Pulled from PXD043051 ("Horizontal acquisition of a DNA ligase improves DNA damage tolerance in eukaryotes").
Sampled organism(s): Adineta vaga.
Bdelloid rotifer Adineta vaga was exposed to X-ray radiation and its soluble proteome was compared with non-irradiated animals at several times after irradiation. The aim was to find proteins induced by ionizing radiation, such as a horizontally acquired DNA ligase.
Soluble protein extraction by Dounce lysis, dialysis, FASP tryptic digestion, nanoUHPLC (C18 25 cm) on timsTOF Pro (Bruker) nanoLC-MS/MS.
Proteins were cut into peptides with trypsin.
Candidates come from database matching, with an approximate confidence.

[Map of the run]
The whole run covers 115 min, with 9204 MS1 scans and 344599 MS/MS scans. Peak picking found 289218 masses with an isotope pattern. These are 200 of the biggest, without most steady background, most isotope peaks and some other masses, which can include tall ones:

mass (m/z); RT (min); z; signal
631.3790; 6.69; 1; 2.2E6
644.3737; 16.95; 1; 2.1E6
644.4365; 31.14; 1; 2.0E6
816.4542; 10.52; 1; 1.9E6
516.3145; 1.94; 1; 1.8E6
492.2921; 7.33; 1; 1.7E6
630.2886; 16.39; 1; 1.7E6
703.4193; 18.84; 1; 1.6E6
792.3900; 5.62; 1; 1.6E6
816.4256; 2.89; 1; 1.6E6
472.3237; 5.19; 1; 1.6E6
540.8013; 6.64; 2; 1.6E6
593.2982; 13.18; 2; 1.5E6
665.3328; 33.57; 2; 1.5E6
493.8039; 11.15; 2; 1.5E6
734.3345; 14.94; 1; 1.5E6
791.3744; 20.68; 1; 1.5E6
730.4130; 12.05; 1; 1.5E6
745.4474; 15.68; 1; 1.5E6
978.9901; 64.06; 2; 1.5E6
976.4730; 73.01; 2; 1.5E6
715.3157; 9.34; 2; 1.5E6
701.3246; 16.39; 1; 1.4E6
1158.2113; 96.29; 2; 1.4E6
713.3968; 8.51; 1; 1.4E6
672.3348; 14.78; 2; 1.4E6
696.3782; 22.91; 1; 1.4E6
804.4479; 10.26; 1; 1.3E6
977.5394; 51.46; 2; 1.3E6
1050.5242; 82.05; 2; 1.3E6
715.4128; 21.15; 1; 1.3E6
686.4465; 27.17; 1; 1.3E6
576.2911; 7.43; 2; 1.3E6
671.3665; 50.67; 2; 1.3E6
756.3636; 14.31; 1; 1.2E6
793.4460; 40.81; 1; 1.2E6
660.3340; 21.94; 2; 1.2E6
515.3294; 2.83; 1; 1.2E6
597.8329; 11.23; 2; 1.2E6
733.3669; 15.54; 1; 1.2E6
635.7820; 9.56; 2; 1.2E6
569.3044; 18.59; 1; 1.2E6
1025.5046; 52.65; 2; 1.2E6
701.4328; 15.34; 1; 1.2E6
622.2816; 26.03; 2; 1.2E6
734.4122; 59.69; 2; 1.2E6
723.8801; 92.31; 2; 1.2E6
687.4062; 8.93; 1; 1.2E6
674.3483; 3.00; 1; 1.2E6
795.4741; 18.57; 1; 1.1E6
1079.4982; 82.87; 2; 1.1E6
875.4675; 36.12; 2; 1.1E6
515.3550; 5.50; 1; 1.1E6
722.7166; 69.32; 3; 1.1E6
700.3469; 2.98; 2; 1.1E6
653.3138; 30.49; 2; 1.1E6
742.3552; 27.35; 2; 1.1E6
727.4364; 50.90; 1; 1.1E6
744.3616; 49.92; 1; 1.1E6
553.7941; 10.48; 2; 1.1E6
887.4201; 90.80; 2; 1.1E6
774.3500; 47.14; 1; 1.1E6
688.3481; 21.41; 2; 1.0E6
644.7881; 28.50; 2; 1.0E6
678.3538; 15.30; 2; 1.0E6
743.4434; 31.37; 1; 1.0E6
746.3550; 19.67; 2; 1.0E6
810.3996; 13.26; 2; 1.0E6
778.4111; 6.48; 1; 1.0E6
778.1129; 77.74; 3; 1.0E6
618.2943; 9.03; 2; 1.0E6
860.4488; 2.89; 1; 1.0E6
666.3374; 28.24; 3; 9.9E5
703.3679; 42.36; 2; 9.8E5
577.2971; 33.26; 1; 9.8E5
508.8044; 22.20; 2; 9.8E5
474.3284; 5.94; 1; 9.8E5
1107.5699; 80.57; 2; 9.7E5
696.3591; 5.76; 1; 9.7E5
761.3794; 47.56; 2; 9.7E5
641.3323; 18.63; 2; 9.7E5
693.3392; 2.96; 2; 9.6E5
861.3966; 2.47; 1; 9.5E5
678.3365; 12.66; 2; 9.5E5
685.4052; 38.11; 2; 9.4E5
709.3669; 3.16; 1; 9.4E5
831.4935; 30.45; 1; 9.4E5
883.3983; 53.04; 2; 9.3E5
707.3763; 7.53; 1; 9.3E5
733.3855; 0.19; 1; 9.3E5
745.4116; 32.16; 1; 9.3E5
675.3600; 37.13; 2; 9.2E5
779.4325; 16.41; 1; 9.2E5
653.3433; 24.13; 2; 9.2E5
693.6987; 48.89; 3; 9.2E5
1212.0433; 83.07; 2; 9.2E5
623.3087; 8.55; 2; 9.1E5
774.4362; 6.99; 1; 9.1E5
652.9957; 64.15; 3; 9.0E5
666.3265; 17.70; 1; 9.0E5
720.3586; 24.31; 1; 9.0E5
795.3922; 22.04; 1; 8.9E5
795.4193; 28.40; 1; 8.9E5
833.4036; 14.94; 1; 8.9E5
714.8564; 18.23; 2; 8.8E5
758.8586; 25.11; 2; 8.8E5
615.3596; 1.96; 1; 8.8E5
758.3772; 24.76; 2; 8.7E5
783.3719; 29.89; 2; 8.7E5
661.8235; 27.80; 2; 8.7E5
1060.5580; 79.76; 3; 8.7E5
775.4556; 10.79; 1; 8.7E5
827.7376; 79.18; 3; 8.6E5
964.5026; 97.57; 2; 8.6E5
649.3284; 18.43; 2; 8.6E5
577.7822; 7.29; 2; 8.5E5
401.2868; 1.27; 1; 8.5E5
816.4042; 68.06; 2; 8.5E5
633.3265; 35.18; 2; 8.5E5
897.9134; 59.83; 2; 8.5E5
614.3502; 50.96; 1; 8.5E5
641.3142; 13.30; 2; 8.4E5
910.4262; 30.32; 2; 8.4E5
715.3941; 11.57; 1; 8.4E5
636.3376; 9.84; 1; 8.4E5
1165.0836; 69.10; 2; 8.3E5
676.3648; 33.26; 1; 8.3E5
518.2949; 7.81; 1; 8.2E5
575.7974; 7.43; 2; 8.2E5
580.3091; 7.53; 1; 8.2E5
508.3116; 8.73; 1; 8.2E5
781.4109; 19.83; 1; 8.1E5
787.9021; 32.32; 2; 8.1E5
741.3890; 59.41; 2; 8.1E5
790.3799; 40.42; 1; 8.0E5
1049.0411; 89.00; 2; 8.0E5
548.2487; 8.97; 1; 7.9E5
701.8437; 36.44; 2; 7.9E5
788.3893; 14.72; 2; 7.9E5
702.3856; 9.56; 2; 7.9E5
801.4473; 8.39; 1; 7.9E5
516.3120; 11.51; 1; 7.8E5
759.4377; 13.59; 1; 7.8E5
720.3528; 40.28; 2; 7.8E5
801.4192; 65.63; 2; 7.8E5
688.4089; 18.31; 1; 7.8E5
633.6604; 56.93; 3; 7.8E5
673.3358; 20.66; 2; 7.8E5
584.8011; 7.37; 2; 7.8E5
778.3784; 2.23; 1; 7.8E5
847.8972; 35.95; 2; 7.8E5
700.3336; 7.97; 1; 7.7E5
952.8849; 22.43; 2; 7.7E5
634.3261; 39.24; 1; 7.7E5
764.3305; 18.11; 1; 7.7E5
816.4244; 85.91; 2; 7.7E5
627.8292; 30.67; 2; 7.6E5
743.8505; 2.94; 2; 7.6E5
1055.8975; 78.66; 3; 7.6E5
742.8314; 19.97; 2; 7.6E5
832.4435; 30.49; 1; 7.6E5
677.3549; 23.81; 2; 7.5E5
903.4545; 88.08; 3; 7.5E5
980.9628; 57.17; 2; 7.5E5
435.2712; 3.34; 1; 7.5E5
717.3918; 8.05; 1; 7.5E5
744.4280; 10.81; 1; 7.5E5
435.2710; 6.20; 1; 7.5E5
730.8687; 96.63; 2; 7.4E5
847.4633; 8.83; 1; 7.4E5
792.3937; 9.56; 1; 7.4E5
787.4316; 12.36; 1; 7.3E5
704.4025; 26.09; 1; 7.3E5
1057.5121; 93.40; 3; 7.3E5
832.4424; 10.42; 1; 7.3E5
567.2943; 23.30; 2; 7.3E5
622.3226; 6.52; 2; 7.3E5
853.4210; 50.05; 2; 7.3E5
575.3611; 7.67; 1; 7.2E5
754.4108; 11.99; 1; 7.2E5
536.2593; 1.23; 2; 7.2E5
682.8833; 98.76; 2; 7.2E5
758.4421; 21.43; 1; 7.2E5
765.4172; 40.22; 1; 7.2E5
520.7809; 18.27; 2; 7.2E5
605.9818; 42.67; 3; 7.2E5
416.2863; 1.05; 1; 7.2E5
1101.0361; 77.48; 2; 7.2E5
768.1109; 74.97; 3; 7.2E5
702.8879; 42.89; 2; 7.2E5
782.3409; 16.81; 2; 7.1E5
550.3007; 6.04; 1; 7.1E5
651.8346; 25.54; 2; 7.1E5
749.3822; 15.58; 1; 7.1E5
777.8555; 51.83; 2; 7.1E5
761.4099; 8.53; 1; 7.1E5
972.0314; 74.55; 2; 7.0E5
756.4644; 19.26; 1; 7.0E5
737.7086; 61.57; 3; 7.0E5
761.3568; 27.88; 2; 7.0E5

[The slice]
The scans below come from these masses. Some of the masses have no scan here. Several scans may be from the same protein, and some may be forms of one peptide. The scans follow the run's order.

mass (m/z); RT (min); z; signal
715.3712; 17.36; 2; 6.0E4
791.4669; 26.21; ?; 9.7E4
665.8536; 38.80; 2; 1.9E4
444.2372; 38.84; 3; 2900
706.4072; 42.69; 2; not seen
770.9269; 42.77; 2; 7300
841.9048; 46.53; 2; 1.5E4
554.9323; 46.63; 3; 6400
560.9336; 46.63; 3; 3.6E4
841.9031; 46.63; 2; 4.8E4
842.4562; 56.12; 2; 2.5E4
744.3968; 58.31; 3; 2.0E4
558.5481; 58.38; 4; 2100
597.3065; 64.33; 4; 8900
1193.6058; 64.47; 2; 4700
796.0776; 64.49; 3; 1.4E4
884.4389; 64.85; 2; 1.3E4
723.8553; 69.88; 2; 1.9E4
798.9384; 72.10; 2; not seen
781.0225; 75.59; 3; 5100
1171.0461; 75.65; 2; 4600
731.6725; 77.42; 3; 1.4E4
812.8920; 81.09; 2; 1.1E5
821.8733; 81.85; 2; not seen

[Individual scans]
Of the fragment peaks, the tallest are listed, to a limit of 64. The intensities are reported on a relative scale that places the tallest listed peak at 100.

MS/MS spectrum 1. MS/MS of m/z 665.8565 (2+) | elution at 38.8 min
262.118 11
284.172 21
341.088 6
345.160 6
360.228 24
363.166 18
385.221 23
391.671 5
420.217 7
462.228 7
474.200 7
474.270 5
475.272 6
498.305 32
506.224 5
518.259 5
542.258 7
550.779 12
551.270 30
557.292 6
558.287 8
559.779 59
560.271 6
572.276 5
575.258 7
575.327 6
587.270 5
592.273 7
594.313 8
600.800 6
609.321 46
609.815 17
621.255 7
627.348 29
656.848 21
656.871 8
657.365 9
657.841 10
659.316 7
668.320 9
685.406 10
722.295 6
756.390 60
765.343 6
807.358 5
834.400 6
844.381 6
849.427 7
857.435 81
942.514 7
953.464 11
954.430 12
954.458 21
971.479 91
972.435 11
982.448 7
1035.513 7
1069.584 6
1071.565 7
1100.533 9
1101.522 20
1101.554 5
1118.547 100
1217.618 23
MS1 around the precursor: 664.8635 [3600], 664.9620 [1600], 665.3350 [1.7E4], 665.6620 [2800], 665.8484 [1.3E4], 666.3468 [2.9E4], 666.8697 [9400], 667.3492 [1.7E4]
Ions assigned: y2 +HK (284.172); y3 +T (385.221); y4 +L (498.305); y5 +E (627.348); y6 +E (756.390); y7 +T (857.435); y8 +N (971.479); y9 +F (1118.547); y9^2 (559.779); y10 +V (1217.618); y10^2 (609.321); b3 +IVF (360.228); b4 +N (474.270); b5 +T (575.327); y7-H2O^2 (420.217); y8-H2O (953.464); y8-NH3 (954.458); y9-H2O (1100.533); y9-NH3 (1101.522); y9-H2O^2 (550.779); y9-NH3^2 (551.270); y10-NH3^2 (600.800); b5-NH3 (558.287); prec-H2O^2 (656.848); int. FN (262.118); int. FNT (363.166)
Call: IVFNTEELTHK (99%)

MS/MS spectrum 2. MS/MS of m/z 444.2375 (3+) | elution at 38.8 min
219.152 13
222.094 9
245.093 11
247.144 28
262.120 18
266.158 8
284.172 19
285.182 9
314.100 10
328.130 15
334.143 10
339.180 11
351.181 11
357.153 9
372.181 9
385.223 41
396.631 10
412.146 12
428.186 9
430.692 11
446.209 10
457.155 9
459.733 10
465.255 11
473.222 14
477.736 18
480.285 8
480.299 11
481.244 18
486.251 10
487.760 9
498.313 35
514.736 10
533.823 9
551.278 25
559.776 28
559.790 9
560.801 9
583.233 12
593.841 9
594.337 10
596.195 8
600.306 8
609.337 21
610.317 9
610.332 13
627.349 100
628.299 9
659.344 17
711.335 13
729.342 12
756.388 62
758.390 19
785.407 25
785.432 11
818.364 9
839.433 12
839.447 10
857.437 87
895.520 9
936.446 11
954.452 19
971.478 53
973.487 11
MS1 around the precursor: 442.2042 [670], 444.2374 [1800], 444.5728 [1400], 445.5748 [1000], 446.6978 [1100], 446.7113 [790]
The same neutral mass as scan 1, at another charge and at about the same time. Shared peaks include that scan's y2, y3, y4, y5, y6, y7, y8 and y9^2.
Ions assigned: y2 +HK (284.172); y3 +T (385.223); y4 +L (498.313); y5 +E (627.349); y6 +E (756.388); y7 +T (857.437); y8 +N (971.478); y8^2 (486.251); y9^2 +F (559.776); y4-H2O (480.299); y5-H2O (609.337); y5-NH3 (610.317); y7-H2O (839.433); y8-NH3 (954.452); y8-NH3^2 (477.736); y10-H2O^2 (600.306); int. VF-CO (219.152); int. VF (247.144); int. FN (262.120); int. EEL (372.181); int. TEEL (473.222); int. ELTH (481.244)
Call: IVFNTEELTHK (99%)

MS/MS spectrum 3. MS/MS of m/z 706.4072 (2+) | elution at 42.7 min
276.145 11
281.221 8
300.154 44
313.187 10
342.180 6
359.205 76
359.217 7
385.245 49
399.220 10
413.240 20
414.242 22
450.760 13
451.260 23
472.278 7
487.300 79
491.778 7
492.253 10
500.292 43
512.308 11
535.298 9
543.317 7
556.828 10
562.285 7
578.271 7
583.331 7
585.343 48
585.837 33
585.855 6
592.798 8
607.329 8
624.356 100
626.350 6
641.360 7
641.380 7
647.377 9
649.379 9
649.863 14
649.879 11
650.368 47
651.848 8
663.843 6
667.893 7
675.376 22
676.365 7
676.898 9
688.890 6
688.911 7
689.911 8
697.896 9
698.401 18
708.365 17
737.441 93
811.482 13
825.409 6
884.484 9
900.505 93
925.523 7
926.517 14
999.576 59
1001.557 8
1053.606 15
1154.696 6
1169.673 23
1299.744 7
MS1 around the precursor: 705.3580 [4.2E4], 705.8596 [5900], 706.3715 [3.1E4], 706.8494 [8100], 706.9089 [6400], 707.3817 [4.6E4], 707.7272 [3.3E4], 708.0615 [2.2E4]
Ions assigned: y3 +PSR (359.205); y4 +K (487.300); y5 +H (624.356); y6 +L (737.441); y7 +Y (900.505); y7^2 (450.760); y8 +V (999.576); y8^2 (500.292); y9^2 +I (556.828); y10 +G (1169.673); y10^2 (585.343); y11^2 +E (649.863); b3 +IEG (300.154); b4 +I (413.240); b5 +V (512.308); b6 +Y (675.376); b8 +LH (925.523); b9 +K (1053.606); y3-NH3 (342.180); y5-NH3 (607.329); y8-NH3^2 (491.778); y11-NH3^2 (641.360); a4 (385.245); a6 (647.377); prec-NH3^2 (697.896); int. KPS (313.187)
Call: IEGIVYLHKPSR (99%)

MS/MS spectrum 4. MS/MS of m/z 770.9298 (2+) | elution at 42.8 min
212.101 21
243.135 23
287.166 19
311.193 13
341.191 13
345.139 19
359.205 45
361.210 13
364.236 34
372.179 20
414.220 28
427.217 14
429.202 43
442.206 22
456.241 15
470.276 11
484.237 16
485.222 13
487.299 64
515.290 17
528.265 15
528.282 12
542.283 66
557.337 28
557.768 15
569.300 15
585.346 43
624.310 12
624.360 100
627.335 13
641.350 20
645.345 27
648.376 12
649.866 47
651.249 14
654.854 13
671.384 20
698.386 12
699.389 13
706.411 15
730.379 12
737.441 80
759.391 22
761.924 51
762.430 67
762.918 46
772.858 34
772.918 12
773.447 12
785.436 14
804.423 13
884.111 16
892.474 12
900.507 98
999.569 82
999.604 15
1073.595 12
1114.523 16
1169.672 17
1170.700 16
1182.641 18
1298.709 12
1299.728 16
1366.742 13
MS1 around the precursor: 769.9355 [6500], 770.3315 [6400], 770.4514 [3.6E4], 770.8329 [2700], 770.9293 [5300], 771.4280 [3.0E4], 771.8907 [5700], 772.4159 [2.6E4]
Compared with scan 3, this peptide measures about 129.05 Da heavier. Shared peaks include scan 3's y4, y5, y6, y7, y8, y10, y10^2 and y11^2. Shifted by that mass: scan 3's b3 to 429.202 (b4 here), b4 to 542.283 (b5 here), b5 to 641.350 (b6 here), b6 to 804.423 (b7 here), b9 to 1182.641 (b10 here).
Ions assigned: y3 +PSR (359.205); y4 +K (487.299); y5 +H (624.360); y6 +L (737.441); y7 +Y (900.507); y8 +V (999.569); y10 +GI (1169.672); y10^2 (585.346); y11 +E (1298.709); y11^2 (649.866); y12^2 +I (706.411); b2 +EI (243.135); b3 +E (372.179); b4 +G (429.202); b5 +I (542.283); b6 +V (641.350); b7 +Y (804.423); b10 +LHK (1182.641); b12 +PS (1366.742); y3-H2O (341.191); y4-NH3 (470.276); prec-H2O^2 (761.924); prec-H2O^2+i (762.430)
Call: EIEGIVYLHKPSR (99%)

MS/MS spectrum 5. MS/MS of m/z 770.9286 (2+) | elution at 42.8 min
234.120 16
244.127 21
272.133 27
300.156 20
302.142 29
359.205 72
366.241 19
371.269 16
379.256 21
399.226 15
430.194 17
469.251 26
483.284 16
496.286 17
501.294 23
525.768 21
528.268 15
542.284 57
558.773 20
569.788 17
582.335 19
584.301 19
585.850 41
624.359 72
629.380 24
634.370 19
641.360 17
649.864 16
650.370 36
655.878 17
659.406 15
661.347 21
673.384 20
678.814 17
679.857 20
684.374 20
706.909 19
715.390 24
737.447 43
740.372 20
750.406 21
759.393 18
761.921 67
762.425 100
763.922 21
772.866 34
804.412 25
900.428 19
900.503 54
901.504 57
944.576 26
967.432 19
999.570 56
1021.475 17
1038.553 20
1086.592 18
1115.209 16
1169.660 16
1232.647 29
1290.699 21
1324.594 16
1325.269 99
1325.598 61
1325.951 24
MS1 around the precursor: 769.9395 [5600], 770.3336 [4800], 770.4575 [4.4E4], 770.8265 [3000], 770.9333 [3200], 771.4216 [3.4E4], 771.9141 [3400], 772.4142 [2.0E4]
The same precursor as scan 4 and at about the same time. Shared peaks include scan 4's b7, y3, y5, y6, y7, y8, y10 and y11^2.
Ions assigned: y3 +PSR (359.205); y5 +HK (624.359); y6 +L (737.447); y7 +Y (900.503); y8 +V (999.570); y10 +GI (1169.660); y11^2 +E (649.864); b5 (542.284); b6 +V (641.360); b7 +Y (804.412); prec-H2O^2 (761.921); prec-NH3^2 (762.425); int. IEG (300.156); int. EGIV (399.226); y7+i (901.504)
Call: EIEGIVYLHKPSR (99%)

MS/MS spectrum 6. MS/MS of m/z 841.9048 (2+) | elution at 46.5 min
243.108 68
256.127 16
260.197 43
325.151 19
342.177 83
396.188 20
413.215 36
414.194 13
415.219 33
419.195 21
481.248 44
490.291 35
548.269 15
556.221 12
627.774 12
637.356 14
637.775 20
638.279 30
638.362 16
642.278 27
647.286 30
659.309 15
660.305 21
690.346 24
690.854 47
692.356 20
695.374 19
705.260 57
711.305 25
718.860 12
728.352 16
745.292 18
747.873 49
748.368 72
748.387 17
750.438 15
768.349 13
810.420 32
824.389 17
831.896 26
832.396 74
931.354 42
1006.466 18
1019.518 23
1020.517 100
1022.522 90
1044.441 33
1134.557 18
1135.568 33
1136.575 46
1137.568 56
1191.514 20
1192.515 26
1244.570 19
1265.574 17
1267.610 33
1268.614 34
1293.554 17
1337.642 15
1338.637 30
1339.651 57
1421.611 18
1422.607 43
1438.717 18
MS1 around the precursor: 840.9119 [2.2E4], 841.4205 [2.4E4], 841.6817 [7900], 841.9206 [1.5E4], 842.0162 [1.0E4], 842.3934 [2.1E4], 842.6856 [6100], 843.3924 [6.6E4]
Ions assigned: y2 +LK (260.197); y4 +TE (490.291); y5 +F (637.356); y6 +I (750.438); y11^2 (690.346); y12^2 +D (747.873); b6 (705.260); b8 +PE (931.354); b9 +I (1044.441); b10 +F (1191.514); b12 +TE (1421.611); b12^2 (711.305); b11-H2O^2 (637.775); b11-NH3^2 (638.279); prec-H2O^2 (831.896); prec-NH3^2 (832.396); y5+i (638.362); y12^2+i (748.368); b10+i (1192.515); b12+i (1422.607)
Call: ADDC[Carbamidomethyl]SRPEIFTELK isolated at M+2 (99%)

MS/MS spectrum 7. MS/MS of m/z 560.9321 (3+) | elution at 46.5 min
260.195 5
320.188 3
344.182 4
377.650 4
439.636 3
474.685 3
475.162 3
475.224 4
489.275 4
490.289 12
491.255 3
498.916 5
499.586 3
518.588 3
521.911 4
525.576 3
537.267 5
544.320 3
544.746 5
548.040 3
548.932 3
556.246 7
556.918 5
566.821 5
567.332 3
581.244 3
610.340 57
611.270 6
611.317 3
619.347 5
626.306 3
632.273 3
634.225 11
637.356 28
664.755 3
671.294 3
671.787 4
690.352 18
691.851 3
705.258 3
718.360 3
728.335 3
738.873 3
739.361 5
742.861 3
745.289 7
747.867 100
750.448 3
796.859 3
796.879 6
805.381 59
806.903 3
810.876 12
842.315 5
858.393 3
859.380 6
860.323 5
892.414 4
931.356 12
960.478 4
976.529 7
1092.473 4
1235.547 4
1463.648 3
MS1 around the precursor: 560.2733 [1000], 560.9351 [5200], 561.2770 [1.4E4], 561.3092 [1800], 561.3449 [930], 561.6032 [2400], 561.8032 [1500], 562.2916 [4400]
Ions assigned: y2 +LK (260.195); y4 +TE (490.289); y5 +F (637.356); y6 +I (750.448); y8 +PE (976.529); y9^2 +R (566.821); y10^2 +S (610.340); y11^2 +C[Carbamidomethyl] (690.352); y12^2 +D (747.867); y12^3 (498.916); y13^2 +D (805.381); b6 (705.258); b8 +PE (931.356); y5-H2O (619.347); y12-NH3^2 (739.361); y13-NH3^2 (796.859); int. TEL (344.182)
Call: ADDC[Carbamidomethyl]SRPEIFTELK (99%)

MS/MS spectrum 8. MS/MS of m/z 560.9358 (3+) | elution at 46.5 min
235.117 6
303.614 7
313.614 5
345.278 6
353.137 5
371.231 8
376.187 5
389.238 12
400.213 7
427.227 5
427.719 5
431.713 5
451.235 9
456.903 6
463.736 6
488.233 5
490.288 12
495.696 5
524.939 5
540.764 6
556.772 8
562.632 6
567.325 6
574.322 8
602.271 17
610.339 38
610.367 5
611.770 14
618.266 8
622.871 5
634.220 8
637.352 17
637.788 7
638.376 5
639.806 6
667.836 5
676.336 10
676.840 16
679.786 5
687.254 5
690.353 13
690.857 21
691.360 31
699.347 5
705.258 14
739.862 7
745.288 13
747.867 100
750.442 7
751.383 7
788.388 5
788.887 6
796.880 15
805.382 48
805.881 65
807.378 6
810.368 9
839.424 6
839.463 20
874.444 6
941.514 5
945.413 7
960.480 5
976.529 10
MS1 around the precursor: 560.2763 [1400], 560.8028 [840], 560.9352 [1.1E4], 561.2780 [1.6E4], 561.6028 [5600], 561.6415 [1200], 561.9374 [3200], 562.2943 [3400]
The same precursor as scan 7 and at about the same time. The peaks in common include scan 7's y4, y5, y6, y8, y10^2, y11^2, y12^2 and y13^2.
Ions assigned: y3 +ELK (389.238); y4 +T (490.288); y5 +F (637.352); y6 +I (750.442); y8 +PE (976.529); y10^2 +SR (610.339); y11^2 +C[Carbamidomethyl] (690.353); y12^2 +D (747.867); y13^2 +D (805.382); b6 (705.258); b6^2 (353.137); y3-H2O (371.231); y13-NH3^2 (796.880); b6-H2O (687.254); b11-H2O^2 (637.788); y11^2+i (690.857); y11^2+2i (691.360); y13^2+i (805.881)
Call: ADDC[Carbamidomethyl]SRPEIFTELK (99%)

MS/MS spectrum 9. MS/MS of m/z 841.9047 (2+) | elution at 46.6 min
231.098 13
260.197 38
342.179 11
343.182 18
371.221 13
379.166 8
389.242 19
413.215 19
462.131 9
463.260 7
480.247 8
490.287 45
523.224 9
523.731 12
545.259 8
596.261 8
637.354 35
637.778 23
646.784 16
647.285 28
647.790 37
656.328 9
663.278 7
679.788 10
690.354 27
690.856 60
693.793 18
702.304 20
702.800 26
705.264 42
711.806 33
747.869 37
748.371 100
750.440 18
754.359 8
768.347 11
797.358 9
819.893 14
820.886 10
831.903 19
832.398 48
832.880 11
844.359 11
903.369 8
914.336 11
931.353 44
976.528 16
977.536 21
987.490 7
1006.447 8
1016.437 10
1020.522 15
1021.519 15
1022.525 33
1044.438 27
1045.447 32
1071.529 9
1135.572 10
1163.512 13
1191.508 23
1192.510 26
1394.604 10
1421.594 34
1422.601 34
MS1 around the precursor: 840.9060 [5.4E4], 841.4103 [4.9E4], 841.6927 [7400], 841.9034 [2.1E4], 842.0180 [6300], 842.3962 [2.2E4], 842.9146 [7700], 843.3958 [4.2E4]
Ions assigned: y2 +LK (260.197); y3 +E (389.242); y4 +T (490.287); y5 +F (637.354); y6 +I (750.440); y8 +PE (976.528); y11^2 +C[Carbamidomethyl]SR (690.354); y12^2 +D (747.869); b4 (462.131); b6 +SR (705.264); b8 +PE (931.353); b9 +I (1044.438); b10 +F (1191.508); b10^2 (596.261); b11^2 +T (646.784); b12 +E (1421.594); y3-H2O (371.221); b8-NH3 (914.336); b11-H2O^2 (637.778); b12-H2O^2 (702.304); b12-NH3^2 (702.800); a8 (903.369); a10 (1163.512); prec-H2O^2 (831.903); prec-NH3^2 (832.398); int. TE (231.098); b11^2+i (647.285); b11^2+2i (647.790); y11^2+i (690.856); y12^2+i (748.371); y8+i (977.536); b9+i (1045.447); b10+i (1192.510); b12+i (1422.601)
Call: ADDC[Carbamidomethyl]SRPEIFTELK isolated at M+2 (99%)

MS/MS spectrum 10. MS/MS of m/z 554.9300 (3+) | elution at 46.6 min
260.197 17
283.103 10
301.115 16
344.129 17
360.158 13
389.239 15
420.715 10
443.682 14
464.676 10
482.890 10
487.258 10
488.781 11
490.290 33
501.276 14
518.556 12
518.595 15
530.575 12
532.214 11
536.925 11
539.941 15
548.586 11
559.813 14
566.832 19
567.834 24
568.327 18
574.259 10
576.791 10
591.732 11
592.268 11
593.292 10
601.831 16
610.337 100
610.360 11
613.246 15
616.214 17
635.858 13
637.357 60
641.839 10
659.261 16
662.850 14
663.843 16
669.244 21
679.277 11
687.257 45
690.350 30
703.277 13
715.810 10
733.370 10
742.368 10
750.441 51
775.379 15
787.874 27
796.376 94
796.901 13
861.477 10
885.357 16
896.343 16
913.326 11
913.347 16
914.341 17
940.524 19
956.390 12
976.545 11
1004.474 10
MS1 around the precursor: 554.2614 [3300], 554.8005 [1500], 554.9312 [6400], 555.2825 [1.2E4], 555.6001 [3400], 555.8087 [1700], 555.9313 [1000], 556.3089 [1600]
Ions assigned: y2 +LK (260.197); y3 +E (389.239); y4 +T (490.290); y5 +F (637.357); y6 +I (750.441); y8 +PE (976.545); y8^2 (488.781); y9^2 +R (566.832); y10^2 +S (610.337); y11^2 +C[Carbamidomethyl] (690.350); y13^2 +DD[Dehydrated] (796.376); b6 (687.257); b6^2 (344.129); b8 +PE (913.347); y7-H2O (861.477); y10-NH3^2 (601.831); y13-NH3^2 (787.874); b6-H2O (669.244); a6 (659.261); a8 (885.357); int. PEIF (487.258)
Call: ADD[Dehydrated]C[Carbamidomethyl]SRPEIFTELK (45%); AD[Dehydrated]DC[Carbamidomethyl]SRPEIFTELK (45%)
Same sequence; the site is what is uncertain.

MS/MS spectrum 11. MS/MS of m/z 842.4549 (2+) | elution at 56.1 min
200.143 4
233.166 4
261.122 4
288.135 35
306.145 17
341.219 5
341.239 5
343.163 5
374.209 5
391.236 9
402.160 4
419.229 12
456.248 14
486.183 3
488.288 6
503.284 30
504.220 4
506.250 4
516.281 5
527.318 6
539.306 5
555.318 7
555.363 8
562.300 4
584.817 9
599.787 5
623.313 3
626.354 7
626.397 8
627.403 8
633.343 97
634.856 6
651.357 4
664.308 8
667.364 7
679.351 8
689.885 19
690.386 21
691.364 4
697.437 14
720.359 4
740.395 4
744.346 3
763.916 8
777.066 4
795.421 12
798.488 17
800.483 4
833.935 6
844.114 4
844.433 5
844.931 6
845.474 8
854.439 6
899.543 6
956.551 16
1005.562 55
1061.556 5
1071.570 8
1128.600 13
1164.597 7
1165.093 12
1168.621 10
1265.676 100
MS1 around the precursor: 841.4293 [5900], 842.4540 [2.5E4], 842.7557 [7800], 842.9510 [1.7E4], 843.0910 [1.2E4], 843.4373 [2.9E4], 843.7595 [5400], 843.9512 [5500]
Ions assigned: y4 (539.306); y5 +Q (667.364); y6 +Q (795.421); y8 +PL (1005.562); y8^2 (503.284); y9 +Y (1168.621); y9^2 (584.817); y10 +P (1265.676); y10^2 (633.343); y11^2 +I (689.885); b3 +GTF (306.145); b4 +I (419.229); b5 +P (516.281); b6 +Y (679.351); b3-H2O (288.135); a4 (391.236); a5 (488.288); prec-NH3^2 (833.935); int. PY (261.122); int. IPY (374.209); y11^2+i (690.386)
Call: GTFIPYPLQQNLHR (99%)

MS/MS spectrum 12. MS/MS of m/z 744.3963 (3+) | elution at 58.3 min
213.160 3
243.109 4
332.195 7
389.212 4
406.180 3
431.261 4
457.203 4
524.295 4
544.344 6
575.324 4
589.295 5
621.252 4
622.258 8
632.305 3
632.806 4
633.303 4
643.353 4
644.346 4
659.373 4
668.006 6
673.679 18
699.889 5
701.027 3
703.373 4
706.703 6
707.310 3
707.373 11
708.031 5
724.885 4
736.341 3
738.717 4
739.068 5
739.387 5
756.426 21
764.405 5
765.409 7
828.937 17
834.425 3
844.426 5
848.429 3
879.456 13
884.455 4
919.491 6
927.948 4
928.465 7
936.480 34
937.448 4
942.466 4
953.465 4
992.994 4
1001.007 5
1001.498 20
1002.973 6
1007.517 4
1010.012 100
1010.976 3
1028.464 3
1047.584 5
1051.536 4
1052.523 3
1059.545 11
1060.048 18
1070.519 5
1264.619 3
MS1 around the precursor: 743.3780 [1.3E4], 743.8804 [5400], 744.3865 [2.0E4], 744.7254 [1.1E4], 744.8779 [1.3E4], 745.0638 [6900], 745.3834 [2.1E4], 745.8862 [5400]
Compared with scan 1, the neutral mass is about 900.47 Da heavier. Recurring here: that scan's b5. Shifted by that mass, divided by the ion's charge: that scan's y9^2 to 1010.012 (y17^2 here), y10^2 to 1059.545 (y18^2 here).
Ions assigned: y3 +NAK (332.195); y4 +V (431.261); y5 +I (544.344); y6 +D (659.373); y7 +P (756.426); y8 +Y (919.491); y9 +K (1047.584); y9^2 (524.295); y11^2 +TH (643.353); y12^2 +L (699.889); y13^2 +E (764.405); y14^2 +E (828.937); y15^2 +T (879.456); y16^2 +N (936.480); y17^2 +F (1010.012); y17^3 (673.679); y18^2 +V (1059.545); y18^3 (706.703); b2 +IV (213.160); b5 +FNT (575.324); b14^2 (844.426); b17^2 +IVN (1007.517); y17-H2O^2 (1001.007); y17-NH3^2 (1001.498); prec-NH3^3 (738.717); y18^2+i (1060.048)
Call: IVFNTEELTHKYPDIVNAK (99%)

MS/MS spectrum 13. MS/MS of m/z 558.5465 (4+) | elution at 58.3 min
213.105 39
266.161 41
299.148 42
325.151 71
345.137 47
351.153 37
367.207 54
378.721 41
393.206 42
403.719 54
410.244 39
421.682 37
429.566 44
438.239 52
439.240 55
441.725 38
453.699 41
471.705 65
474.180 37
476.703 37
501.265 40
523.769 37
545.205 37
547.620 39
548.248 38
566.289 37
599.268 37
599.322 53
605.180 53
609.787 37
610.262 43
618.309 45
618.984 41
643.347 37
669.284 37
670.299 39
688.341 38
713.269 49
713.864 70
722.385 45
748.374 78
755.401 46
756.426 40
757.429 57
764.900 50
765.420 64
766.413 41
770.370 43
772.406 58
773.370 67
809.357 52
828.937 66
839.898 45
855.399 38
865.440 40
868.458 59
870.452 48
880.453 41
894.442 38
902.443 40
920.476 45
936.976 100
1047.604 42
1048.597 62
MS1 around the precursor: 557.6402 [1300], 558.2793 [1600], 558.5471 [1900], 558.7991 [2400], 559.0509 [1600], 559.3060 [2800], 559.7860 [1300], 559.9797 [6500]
Same neutral mass as scan 12, in a different charge state and at about the same time. The peaks in common include that scan's y7, y9, y11^2 and y14^2.
Ions assigned: y7 (756.426); y7^2 (378.721); y9 +KY (1047.604); y11^2 +TH (643.347); y14^2 +EEL (828.937); b11^3 (438.239); y13-H2O^2 (755.401); y15-H2O^2 (870.452)
Call: IVFNTEELTHKYPDIVNAK (90%)

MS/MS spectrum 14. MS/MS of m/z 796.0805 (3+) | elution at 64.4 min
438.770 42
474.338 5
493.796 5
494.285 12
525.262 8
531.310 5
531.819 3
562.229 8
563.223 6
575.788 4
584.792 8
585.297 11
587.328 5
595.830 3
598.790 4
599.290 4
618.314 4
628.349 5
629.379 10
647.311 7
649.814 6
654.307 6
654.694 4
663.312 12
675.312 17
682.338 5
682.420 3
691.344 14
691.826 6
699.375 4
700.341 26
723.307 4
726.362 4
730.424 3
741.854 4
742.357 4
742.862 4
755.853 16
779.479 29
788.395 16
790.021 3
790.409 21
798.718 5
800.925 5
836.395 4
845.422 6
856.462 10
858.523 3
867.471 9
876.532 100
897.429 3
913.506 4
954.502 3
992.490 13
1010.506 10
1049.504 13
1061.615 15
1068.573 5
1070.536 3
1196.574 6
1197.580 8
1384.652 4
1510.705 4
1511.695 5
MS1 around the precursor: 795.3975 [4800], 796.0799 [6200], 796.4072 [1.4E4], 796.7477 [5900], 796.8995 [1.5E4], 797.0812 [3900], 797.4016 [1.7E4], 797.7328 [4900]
Ions assigned: y4 (474.338); y6 +AH (682.420); y7 +P (779.479); y8 +P (876.532); y8^2 (438.770); y10 +GQ (1061.615); y10^2 (531.310); y11^2 +E (595.830); y16^2 (856.462); y20^2 (1068.573); b5 (562.229); b6 +I (675.312); b7 +I (788.395); b8 +G (845.422); b9 +F (992.490); b10 +G (1049.504); b10^2 (525.262); b11 +F (1196.574); b11^2 (598.790); b12^2 +E (663.312); b13^2 +G (691.826); b14 +Q (1510.705); b14^2 (755.853); y8-H2O (858.523); y9-H2O^2 (493.796); y9-NH3^2 (494.285); y11-NH3^2 (587.328); b12-H2O^2 (654.307); prec-NH3^3 (790.409); int. PPAHLL (629.379); b11^2+i (599.290); b11+i (1197.580)
Call: YSSSHIIGFGFEGQPPAHLLTK (99%)

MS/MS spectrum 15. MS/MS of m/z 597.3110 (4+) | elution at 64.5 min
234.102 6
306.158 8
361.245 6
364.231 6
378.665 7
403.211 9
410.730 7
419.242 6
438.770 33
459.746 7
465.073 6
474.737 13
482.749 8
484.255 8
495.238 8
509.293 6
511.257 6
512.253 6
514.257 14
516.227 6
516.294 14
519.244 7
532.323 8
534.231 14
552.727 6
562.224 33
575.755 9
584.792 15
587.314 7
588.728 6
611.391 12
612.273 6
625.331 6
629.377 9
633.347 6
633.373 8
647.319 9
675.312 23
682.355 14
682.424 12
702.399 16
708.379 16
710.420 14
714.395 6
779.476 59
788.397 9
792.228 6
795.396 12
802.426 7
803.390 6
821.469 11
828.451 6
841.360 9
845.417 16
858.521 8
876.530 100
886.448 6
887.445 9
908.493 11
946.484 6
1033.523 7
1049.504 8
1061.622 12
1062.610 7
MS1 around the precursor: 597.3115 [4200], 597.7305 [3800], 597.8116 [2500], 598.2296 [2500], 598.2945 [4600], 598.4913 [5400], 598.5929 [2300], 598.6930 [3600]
Same neutral mass as scan 14, at another charge and at about the same time. Shared peaks include scan 14's b7, b8, b10, y6, y7, y8, y8^2 and y10.
Ions assigned: y3 +LTK (361.245); y5 +HL (611.391); y6 +A (682.424); y7 +P (779.476); y8 +P (876.530); y8^2 (438.770); y10 +GQ (1061.622); b5 (562.224); b6 +I (675.312); b7 +I (788.397); b8 +G (845.417); b10 +FG (1049.504); y8-H2O (858.521); y11-NH3^2 (587.314); a5 (534.231); a6 (647.319); int. PAH (306.158); int. PPAH (403.211); int. PAHL (419.242); int. PPAHL (516.294); int. PAHLL (532.323); int. PPAHLL (629.377); int. PAHLLT (633.373)
Call: YSSSHIIGFGFEGQPPAHLLTK (99%)

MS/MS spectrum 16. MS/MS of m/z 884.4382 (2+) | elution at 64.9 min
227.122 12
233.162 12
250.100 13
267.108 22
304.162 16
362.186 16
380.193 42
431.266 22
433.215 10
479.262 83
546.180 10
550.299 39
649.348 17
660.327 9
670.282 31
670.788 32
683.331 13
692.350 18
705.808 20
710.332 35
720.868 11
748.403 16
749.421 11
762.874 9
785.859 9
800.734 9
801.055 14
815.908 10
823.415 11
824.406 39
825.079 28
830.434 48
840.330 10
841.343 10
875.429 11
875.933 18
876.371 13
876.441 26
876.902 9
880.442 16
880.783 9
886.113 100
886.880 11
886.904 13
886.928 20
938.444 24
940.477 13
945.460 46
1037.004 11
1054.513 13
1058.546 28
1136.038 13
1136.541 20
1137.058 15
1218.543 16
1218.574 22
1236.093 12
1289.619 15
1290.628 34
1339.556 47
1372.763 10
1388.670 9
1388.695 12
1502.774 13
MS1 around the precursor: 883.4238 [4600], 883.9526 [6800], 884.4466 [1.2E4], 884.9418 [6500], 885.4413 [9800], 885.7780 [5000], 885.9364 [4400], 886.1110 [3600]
Ions assigned: y2 +ER (304.162); y5 +LEN (660.327); y7 +GL (830.434); y8 +D (945.460); y9 +I (1058.546); y10 +C[Carbamidomethyl] (1218.574); y11 +A (1289.619); y12 +V (1388.695); y14^2 +EI (815.908); b2 +HE (267.108); b3 +I (380.193); b4 +V (479.262); b5 +A (550.299); b6 +C[Carbamidomethyl] (710.332); b7 +I (823.415); b8 +D (938.444); b3-H2O (362.186); prec-H2O^2 (875.429); prec-NH3^2 (875.933); prec-NH3^2+i (876.441)
Call: HEIVAC[Carbamidomethyl]IDGLLENER (99%)

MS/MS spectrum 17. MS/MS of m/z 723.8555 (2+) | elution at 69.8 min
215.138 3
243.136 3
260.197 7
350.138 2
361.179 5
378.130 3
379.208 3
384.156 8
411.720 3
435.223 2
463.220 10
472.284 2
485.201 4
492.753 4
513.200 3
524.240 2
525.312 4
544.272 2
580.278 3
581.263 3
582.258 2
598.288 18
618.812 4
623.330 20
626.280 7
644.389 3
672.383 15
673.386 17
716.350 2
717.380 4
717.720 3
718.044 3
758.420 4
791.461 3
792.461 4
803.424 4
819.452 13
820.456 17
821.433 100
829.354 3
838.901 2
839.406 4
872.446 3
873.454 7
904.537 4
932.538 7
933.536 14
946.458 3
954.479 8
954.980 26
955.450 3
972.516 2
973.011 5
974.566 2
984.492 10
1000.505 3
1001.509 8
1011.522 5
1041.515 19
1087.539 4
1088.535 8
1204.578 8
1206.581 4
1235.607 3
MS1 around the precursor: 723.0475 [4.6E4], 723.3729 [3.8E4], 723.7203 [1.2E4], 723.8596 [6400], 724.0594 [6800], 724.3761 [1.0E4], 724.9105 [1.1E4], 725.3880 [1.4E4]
Ions assigned: y3 +FGR (379.208); y5 +PF (623.330); y7 +PT (821.433); y8 +Y (984.492); y8^2 (492.753); y9 +G (1041.515); y10 +Y (1204.578); b2 +LE (243.136); b4 +YG (463.220); b5 +Y (626.280); y7-H2O (803.424); a2 (215.138); a4 (435.223); a5 (598.288); int. YGY (384.156); int. EYGY (513.200)
Call: LEYGYPTPFFGR (99%)
Further peaks fit a co-eluting peptide: RPLSAFFLFSQDERPDIK, 3+, precursor 722.72. Ions: y2 (260.197); b5 (525.312); b6 (672.383); b7 (819.452); y7 (872.446); b8 (932.538); y8 (1000.505); y9 (1087.539)

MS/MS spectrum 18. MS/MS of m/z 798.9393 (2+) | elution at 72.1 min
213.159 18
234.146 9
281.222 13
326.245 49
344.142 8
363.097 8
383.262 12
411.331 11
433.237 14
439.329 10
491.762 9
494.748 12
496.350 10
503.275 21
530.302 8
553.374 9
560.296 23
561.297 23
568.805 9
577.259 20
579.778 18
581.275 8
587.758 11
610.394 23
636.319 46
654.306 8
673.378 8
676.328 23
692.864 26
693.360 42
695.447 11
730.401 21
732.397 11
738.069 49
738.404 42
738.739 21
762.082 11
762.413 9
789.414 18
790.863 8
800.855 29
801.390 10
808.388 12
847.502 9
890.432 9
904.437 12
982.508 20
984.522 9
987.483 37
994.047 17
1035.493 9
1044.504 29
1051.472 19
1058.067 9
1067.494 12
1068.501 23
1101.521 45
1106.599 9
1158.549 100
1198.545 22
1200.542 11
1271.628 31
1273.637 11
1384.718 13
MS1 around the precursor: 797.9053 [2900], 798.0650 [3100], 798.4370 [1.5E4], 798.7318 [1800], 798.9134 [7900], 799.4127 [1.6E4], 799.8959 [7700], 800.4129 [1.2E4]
Ions assigned: y4 (503.275); y5 +G (560.296); y6 +L (673.378); y7 +G (730.401); y8 +C[Carbamidomethyl] (890.432); y9 +P (987.483); y10 +G (1044.504); y11 +G (1101.521); y12 +G (1158.549); y12^2 (579.778); y13 +I (1271.628); y13^2 (636.319); y14 +I (1384.718); y14^2 (692.864); b2 +IV (213.159); b3 +I (326.245); b4 +I (439.329); b5 +G (496.350); b6 +G (553.374); b7 +G (610.394); a4 (411.331)
Call: IVIIGGGPC[Carbamidomethyl]GLGAAWR (99%)
Further peaks fit a co-eluting peptide: LLTAMYDLVGETDR, 2+, precursor 798.90. Ions: b5 (530.302); y5 (577.259); y6 (676.328); b6 (693.360); y7 (789.414); b7 (808.388); y8 (904.437); y10 (1198.545)

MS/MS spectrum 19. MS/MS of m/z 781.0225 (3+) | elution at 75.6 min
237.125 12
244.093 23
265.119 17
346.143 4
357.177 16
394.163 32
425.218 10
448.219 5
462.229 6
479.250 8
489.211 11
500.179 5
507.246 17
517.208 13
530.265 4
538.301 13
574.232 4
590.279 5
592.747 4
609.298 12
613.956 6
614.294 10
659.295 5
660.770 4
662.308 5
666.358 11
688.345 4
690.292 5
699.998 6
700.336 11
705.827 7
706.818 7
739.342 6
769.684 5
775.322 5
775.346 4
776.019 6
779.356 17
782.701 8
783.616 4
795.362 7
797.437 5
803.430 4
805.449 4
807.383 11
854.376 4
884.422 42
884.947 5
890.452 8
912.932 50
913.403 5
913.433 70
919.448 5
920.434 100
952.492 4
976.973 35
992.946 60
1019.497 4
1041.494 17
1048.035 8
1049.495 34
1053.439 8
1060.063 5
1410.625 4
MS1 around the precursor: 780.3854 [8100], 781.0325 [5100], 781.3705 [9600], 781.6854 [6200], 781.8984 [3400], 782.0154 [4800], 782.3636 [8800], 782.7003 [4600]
Ions assigned: y3 +YSR (425.218); y4 +I (538.301); y5 +Q (666.358); y6 +H (803.430); y7 +S (890.452); y8 +E (1019.497); y11 +DEF (1410.625); y11^2 (705.827); y12^2 +F (779.356); y14^2 +PL (884.422); y15^2 +G (912.932); y16^2 +C[Carbamidomethyl] (992.946); y17^2 +L (1049.495); y17^3 (699.998); b2 +DQ (244.093); b3 +L (357.177); b4 +C[Carbamidomethyl] (517.208); b5 +G (574.232); b4-NH3 (500.179); b8-H2O (913.433); a4 (489.211); prec-NH3^3 (775.346); y17^3+i (700.336)
Call: DQLC[Carbamidomethyl]GPLFDEFESHQIYSR (99%)

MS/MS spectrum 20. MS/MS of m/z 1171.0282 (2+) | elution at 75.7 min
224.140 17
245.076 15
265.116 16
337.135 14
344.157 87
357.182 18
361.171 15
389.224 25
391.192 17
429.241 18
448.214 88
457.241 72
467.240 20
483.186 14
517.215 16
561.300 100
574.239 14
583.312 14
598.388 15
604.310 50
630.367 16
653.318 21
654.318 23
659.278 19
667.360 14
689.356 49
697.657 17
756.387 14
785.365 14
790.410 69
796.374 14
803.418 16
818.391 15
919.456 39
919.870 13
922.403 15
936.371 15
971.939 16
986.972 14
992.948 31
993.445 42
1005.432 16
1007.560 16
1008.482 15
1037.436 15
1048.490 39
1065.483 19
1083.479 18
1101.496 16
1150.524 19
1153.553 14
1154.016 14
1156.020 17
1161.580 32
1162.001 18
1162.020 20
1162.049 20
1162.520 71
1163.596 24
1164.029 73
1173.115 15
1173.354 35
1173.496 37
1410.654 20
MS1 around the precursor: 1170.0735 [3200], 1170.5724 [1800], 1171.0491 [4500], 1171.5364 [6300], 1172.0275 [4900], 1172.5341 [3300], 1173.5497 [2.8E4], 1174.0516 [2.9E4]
Same neutral mass as scan 19, at another charge and at about the same time. The peaks in common include that scan's b3, b4, b5, y6, y11 and y16^2.
Ions assigned: y6 (803.418); y11 (1410.654); y16^2 (992.948); b3 +DQL (357.182); b4 +C[Carbamidomethyl] (517.215); b5 +G (574.239); prec-H2O^2 (1162.020); prec-NH3^2 (1162.520); y16^2+i (993.445)
Call: DQLC[Carbamidomethyl]GPLFDEFESHQIYSR (90%)

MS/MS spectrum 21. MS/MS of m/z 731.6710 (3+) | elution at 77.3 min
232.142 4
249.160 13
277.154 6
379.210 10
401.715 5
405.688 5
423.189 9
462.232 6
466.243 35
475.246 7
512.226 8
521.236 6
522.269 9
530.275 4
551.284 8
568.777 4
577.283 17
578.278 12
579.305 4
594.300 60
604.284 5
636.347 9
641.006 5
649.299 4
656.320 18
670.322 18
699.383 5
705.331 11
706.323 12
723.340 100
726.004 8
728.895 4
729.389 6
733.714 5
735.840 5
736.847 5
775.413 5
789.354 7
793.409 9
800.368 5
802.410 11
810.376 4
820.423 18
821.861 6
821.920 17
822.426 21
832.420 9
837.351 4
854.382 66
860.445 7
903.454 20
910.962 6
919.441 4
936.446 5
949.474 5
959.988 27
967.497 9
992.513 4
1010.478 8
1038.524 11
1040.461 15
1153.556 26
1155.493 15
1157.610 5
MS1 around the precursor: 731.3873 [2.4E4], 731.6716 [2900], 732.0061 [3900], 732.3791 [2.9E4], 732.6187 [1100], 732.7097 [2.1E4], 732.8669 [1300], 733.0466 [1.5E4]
Ions assigned: y2 +GR (232.142); y3 +F (379.210); y4 +S (466.243); y5 +Q (594.300); y6 +E (723.340); y7 +M (854.382); y8 +W (1040.461); y9 +D (1155.493); y14^2 (821.861); y16^2 +TK (936.446); b4 (423.189); b5 +K (551.284); b8 +PAT (820.423); b9 +F (967.497); b10 +A (1038.524); b11 +D (1153.556); b11^2 (577.283); b12^2 +W (670.322); b13^2 +M (735.840); b14^2 +E (800.368); y6-H2O (705.331); y6-NH3 (706.323); y7-NH3 (837.351); y8-NH3^2 (512.226); b8-H2O (802.410); b8-H2O^2 (401.715); b9-H2O (949.474); b9-H2O^2 (475.246); b11-NH3^2 (568.777); prec-NH3^3 (726.004)
Call: SSFTKPATFADWMEQSFGR (99%)

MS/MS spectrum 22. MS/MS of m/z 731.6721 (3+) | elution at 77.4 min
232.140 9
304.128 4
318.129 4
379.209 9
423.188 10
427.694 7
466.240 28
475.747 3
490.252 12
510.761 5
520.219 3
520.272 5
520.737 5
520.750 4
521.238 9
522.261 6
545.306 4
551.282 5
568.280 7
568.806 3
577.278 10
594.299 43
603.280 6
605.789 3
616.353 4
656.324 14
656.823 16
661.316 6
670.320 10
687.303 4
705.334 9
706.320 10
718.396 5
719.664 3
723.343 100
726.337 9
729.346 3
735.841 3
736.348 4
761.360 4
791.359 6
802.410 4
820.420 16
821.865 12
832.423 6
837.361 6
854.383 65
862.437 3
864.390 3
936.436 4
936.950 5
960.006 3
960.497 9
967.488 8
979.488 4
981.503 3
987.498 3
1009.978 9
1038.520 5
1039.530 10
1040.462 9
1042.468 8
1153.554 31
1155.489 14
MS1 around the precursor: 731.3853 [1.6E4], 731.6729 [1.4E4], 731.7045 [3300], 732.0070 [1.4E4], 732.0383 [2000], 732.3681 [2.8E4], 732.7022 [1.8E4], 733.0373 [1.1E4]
The same precursor as scan 21 and at about the same time. The peaks in common include that scan's y4, y5, y6, y7, y8, y9, y14^2 and y16^2.
Ions assigned: y2 +GR (232.140); y3 +F (379.209); y4 +S (466.240); y5 +Q (594.299); y6 +E (723.343); y7 +M (854.383); y7^2 (427.694); y8 +W (1040.462); y8^2 (520.737); y9 +D (1155.489); y11^2 +FA (687.303); y14^2 +PAT (821.865); y16^2 +TK (936.436); y17^2 +F (1009.978); b4 (423.188); b5 +K (551.282); b8 +PAT (820.420); b9 +F (967.488); b10 +A (1038.520); b11 +D (1153.554); b11^2 (577.278); b12^2 +W (670.320); b13^2 +M (735.841); b15^2 +EQ (864.390); y6-H2O (705.334); y6-NH3 (706.320); y7-NH3 (837.361); b3-H2O (304.128); b8-H2O (802.410); b10-H2O^2 (510.761); b11-H2O^2 (568.280); b12-H2O^2 (661.316); b14-H2O^2 (791.359); int. WM (318.129); int. FADW (520.219); int. PATFAD (603.280); b13^2+i (736.348)
Call: SSFTKPATFADWMEQSFGR (99%)

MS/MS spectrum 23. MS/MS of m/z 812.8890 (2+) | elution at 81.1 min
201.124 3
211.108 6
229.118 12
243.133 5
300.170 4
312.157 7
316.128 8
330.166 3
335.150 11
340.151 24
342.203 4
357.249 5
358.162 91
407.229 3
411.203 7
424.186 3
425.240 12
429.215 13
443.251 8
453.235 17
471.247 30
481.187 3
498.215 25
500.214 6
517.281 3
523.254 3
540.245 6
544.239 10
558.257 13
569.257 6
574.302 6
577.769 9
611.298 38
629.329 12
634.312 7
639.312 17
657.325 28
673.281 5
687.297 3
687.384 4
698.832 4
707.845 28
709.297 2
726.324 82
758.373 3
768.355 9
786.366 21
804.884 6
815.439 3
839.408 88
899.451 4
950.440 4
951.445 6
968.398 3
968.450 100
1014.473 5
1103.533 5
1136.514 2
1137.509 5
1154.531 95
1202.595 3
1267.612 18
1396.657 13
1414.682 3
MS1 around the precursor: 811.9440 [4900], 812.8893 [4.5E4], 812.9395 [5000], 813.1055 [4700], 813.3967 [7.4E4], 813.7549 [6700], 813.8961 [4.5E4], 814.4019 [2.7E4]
Ions assigned: y2 +C[Carbamidomethyl]R (335.150); y3 +Y (498.215); y4 +L (611.298); y5 +D (726.324); y6 +I (839.408); y7 +E (968.450); y8 +W (1154.531); y8^2 (577.769); y9 +I (1267.612); y9^2 (634.312); y10 +E (1396.657); y10^2 (698.832); b2 +EV (229.118); b3 +E (358.162); b4 +I (471.247); b5 +W (657.325); b6 +E (786.366); b7 +I (899.451); b8 +D (1014.473); y3-NH3 (481.187); y5-NH3 (709.297); y6-H2O^2 (411.203); y7-H2O (950.440); y8-H2O (1136.514); y8-NH3 (1137.509); y8-NH3^2 (569.257); b2-H2O (211.108); b3-H2O (340.151); b4-H2O (453.235); b5-H2O (639.312); b6-H2O (768.355); a2 (201.124); a3 (330.166); a4 (443.251); a5 (629.329); a6 (758.373); int. EI (243.133); int. IW (300.170); int. WE (316.128); int. VEI (342.203); int. EIW (429.215); int. WEID (544.239); int. EIWE (558.257)
Call: EVEIWEIDLYC[Carbamidomethyl]R (99%)

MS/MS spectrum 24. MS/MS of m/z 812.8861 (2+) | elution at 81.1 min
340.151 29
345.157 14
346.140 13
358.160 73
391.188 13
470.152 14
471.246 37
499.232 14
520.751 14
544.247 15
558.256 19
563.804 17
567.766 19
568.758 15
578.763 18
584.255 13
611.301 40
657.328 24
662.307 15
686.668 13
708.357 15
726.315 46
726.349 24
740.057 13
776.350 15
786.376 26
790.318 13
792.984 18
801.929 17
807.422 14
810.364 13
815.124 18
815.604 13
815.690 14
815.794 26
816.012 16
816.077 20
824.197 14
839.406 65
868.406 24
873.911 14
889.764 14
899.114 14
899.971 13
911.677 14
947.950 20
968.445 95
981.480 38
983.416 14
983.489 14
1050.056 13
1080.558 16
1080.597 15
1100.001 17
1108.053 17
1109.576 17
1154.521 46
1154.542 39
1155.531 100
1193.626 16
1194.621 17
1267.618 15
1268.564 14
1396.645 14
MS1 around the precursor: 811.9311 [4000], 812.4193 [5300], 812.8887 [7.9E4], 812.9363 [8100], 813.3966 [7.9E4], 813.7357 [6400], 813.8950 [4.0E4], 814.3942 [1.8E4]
The same precursor as scan 23 and at about the same time. The peaks in common include scan 23's b6, y4, y5, y6, y7, y8, y9 and y10.
Ions assigned: y4 (611.301); y5 +D (726.315); y6 +I (839.406); y7 +E (968.445); y8 +W (1154.521); y9 +I (1267.618); y10 +E (1396.645); b3 +EVE (358.160); b4 +I (471.246); b5 +W (657.328); b6 +E (786.376); y8-H2O^2 (568.758); b3-H2O (340.151); int. EIWE (558.256)
Call: EVEIWEIDLYC[Carbamidomethyl]R (99%)

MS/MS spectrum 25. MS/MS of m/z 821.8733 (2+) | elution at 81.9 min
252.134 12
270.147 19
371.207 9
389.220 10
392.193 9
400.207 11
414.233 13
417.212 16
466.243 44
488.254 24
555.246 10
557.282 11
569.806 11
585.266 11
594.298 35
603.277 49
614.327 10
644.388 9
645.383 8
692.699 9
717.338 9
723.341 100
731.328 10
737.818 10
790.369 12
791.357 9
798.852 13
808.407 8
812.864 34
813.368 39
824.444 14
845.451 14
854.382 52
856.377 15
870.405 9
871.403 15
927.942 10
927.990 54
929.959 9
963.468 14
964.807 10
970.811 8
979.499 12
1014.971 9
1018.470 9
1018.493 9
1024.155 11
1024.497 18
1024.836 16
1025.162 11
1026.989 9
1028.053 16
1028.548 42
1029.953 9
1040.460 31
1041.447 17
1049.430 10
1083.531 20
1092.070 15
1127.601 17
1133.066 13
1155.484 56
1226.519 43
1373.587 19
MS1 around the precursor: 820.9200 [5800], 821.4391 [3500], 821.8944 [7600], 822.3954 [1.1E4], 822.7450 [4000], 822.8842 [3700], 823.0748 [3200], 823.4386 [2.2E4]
Relative to scan 21, this peptide measures about 550.26 Da lighter. The peaks in common include scan 21's y4, y5, y6, y7, y8 and y9. Moved by the same mass: scan 21's b10 to 488.254 (b5 here).
Ions assigned: y4 (466.243); y5 +Q (594.298); y6 +E (723.341); y7 +M (854.382); y8 +W (1040.460); y9 +D (1155.484); y10 +A (1226.519); y11 +F (1373.587); y12^2 +T (737.818); b3 +PAT (270.147); b4 +F (417.212); b5 +A (488.254); b6 +D (603.277); b9 +WME (1049.430); b3-H2O (252.134); b6-H2O (585.266); a4 (389.220); prec-H2O^2 (812.864); prec-NH3^2 (813.368)
Call: PATFADWMEQSFGR (99%)

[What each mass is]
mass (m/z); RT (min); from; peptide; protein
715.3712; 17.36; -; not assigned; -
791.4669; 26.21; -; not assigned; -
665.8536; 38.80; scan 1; IVFNTEELTHK; Amine oxidase domain-containing protein (A0A814XA86)
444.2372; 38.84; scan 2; IVFNTEELTHK; Amine oxidase domain-containing protein (A0A814XA86)
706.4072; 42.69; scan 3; IEGIVYLHKPSR; Sodefrin repeats C (B3VZZ3)
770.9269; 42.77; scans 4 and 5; EIEGIVYLHKPSR; Sodefrin repeats C (B3VZZ3)
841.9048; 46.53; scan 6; ADDC[Carbamidomethyl]SRPEIFTELK isolated at M+2; Sodefrin repeats C (B3VZZ3)
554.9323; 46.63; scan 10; ADD[Dehydrated]C[Carbamidomethyl]SRPEIFTELK (site uncertain); Sodefrin repeats C (B3VZZ3)
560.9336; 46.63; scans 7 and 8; ADDC[Carbamidomethyl]SRPEIFTELK; Sodefrin repeats C (B3VZZ3)
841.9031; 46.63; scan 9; ADDC[Carbamidomethyl]SRPEIFTELK isolated at M+2; Sodefrin repeats C (B3VZZ3)
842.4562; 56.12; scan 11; GTFIPYPLQQNLHR; Amine oxidase domain-containing protein (A0A814XA86)
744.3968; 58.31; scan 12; IVFNTEELTHKYPDIVNAK; Amine oxidase domain-containing protein (A0A814XA86)
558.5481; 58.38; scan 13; IVFNTEELTHKYPDIVNAK; Amine oxidase domain-containing protein (A0A814XA86)
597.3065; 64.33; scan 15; YSSSHIIGFGFEGQPPAHLLTK; a variant or close relative of Amine oxidase domain-containing protein (A0A814XA86)
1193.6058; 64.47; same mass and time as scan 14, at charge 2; YSSSHIIGFGFEGQPPAHLLTK; a variant or close relative of Amine oxidase domain-containing protein (A0A814XA86)
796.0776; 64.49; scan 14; YSSSHIIGFGFEGQPPAHLLTK; a variant or close relative of Amine oxidase domain-containing protein (A0A814XA86)
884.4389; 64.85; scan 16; HEIVAC[Carbamidomethyl]IDGLLENER; Amine oxidase domain-containing protein (A0A814XA86)
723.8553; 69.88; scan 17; LEYGYPTPFFGR; Amine oxidase domain-containing protein (A0A814XA86)
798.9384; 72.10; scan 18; IVIIGGGPC[Carbamidomethyl]GLGAAWR; Amine oxidase domain-containing protein (A0A814XA86)
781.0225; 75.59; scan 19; DQLC[Carbamidomethyl]GPLFDEFESHQIYSR; a variant or close relative of Amine oxidase domain-containing protein (A0A814XA86)
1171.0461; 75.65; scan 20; DQLC[Carbamidomethyl]GPLFDEFESHQIYSR; a variant or close relative of Amine oxidase domain-containing protein (A0A814XA86)
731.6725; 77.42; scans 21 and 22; SSFTKPATFADWMEQSFGR; a variant or close relative of Amine oxidase domain-containing protein (A0A814XA86)
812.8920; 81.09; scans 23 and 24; EVEIWEIDLYC[Carbamidomethyl]R; Sodefrin repeats C (B3VZZ3)
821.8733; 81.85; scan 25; PATFADWMEQSFGR; a variant or close relative of Amine oxidase domain-containing protein (A0A814XA86)

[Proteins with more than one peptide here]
- Scans 1, 2, 11, 12, 13, 14, 15, 16, 17, 18, 19, 20, 21, 22 and 25: 10 peptides of Amine oxidase domain-containing protein (EDS130_LOCUS26012, A0A814XA86, Adineta ricciae) or of its close relatives.
- Scans 3, 4, 5, 6, 7, 8, 9, 10, 23 and 24: 4 peptides of Sodefrin repeats C (B3VZZ3, Adineta vaga). These scans cover residues 741-779 of its 880 residues.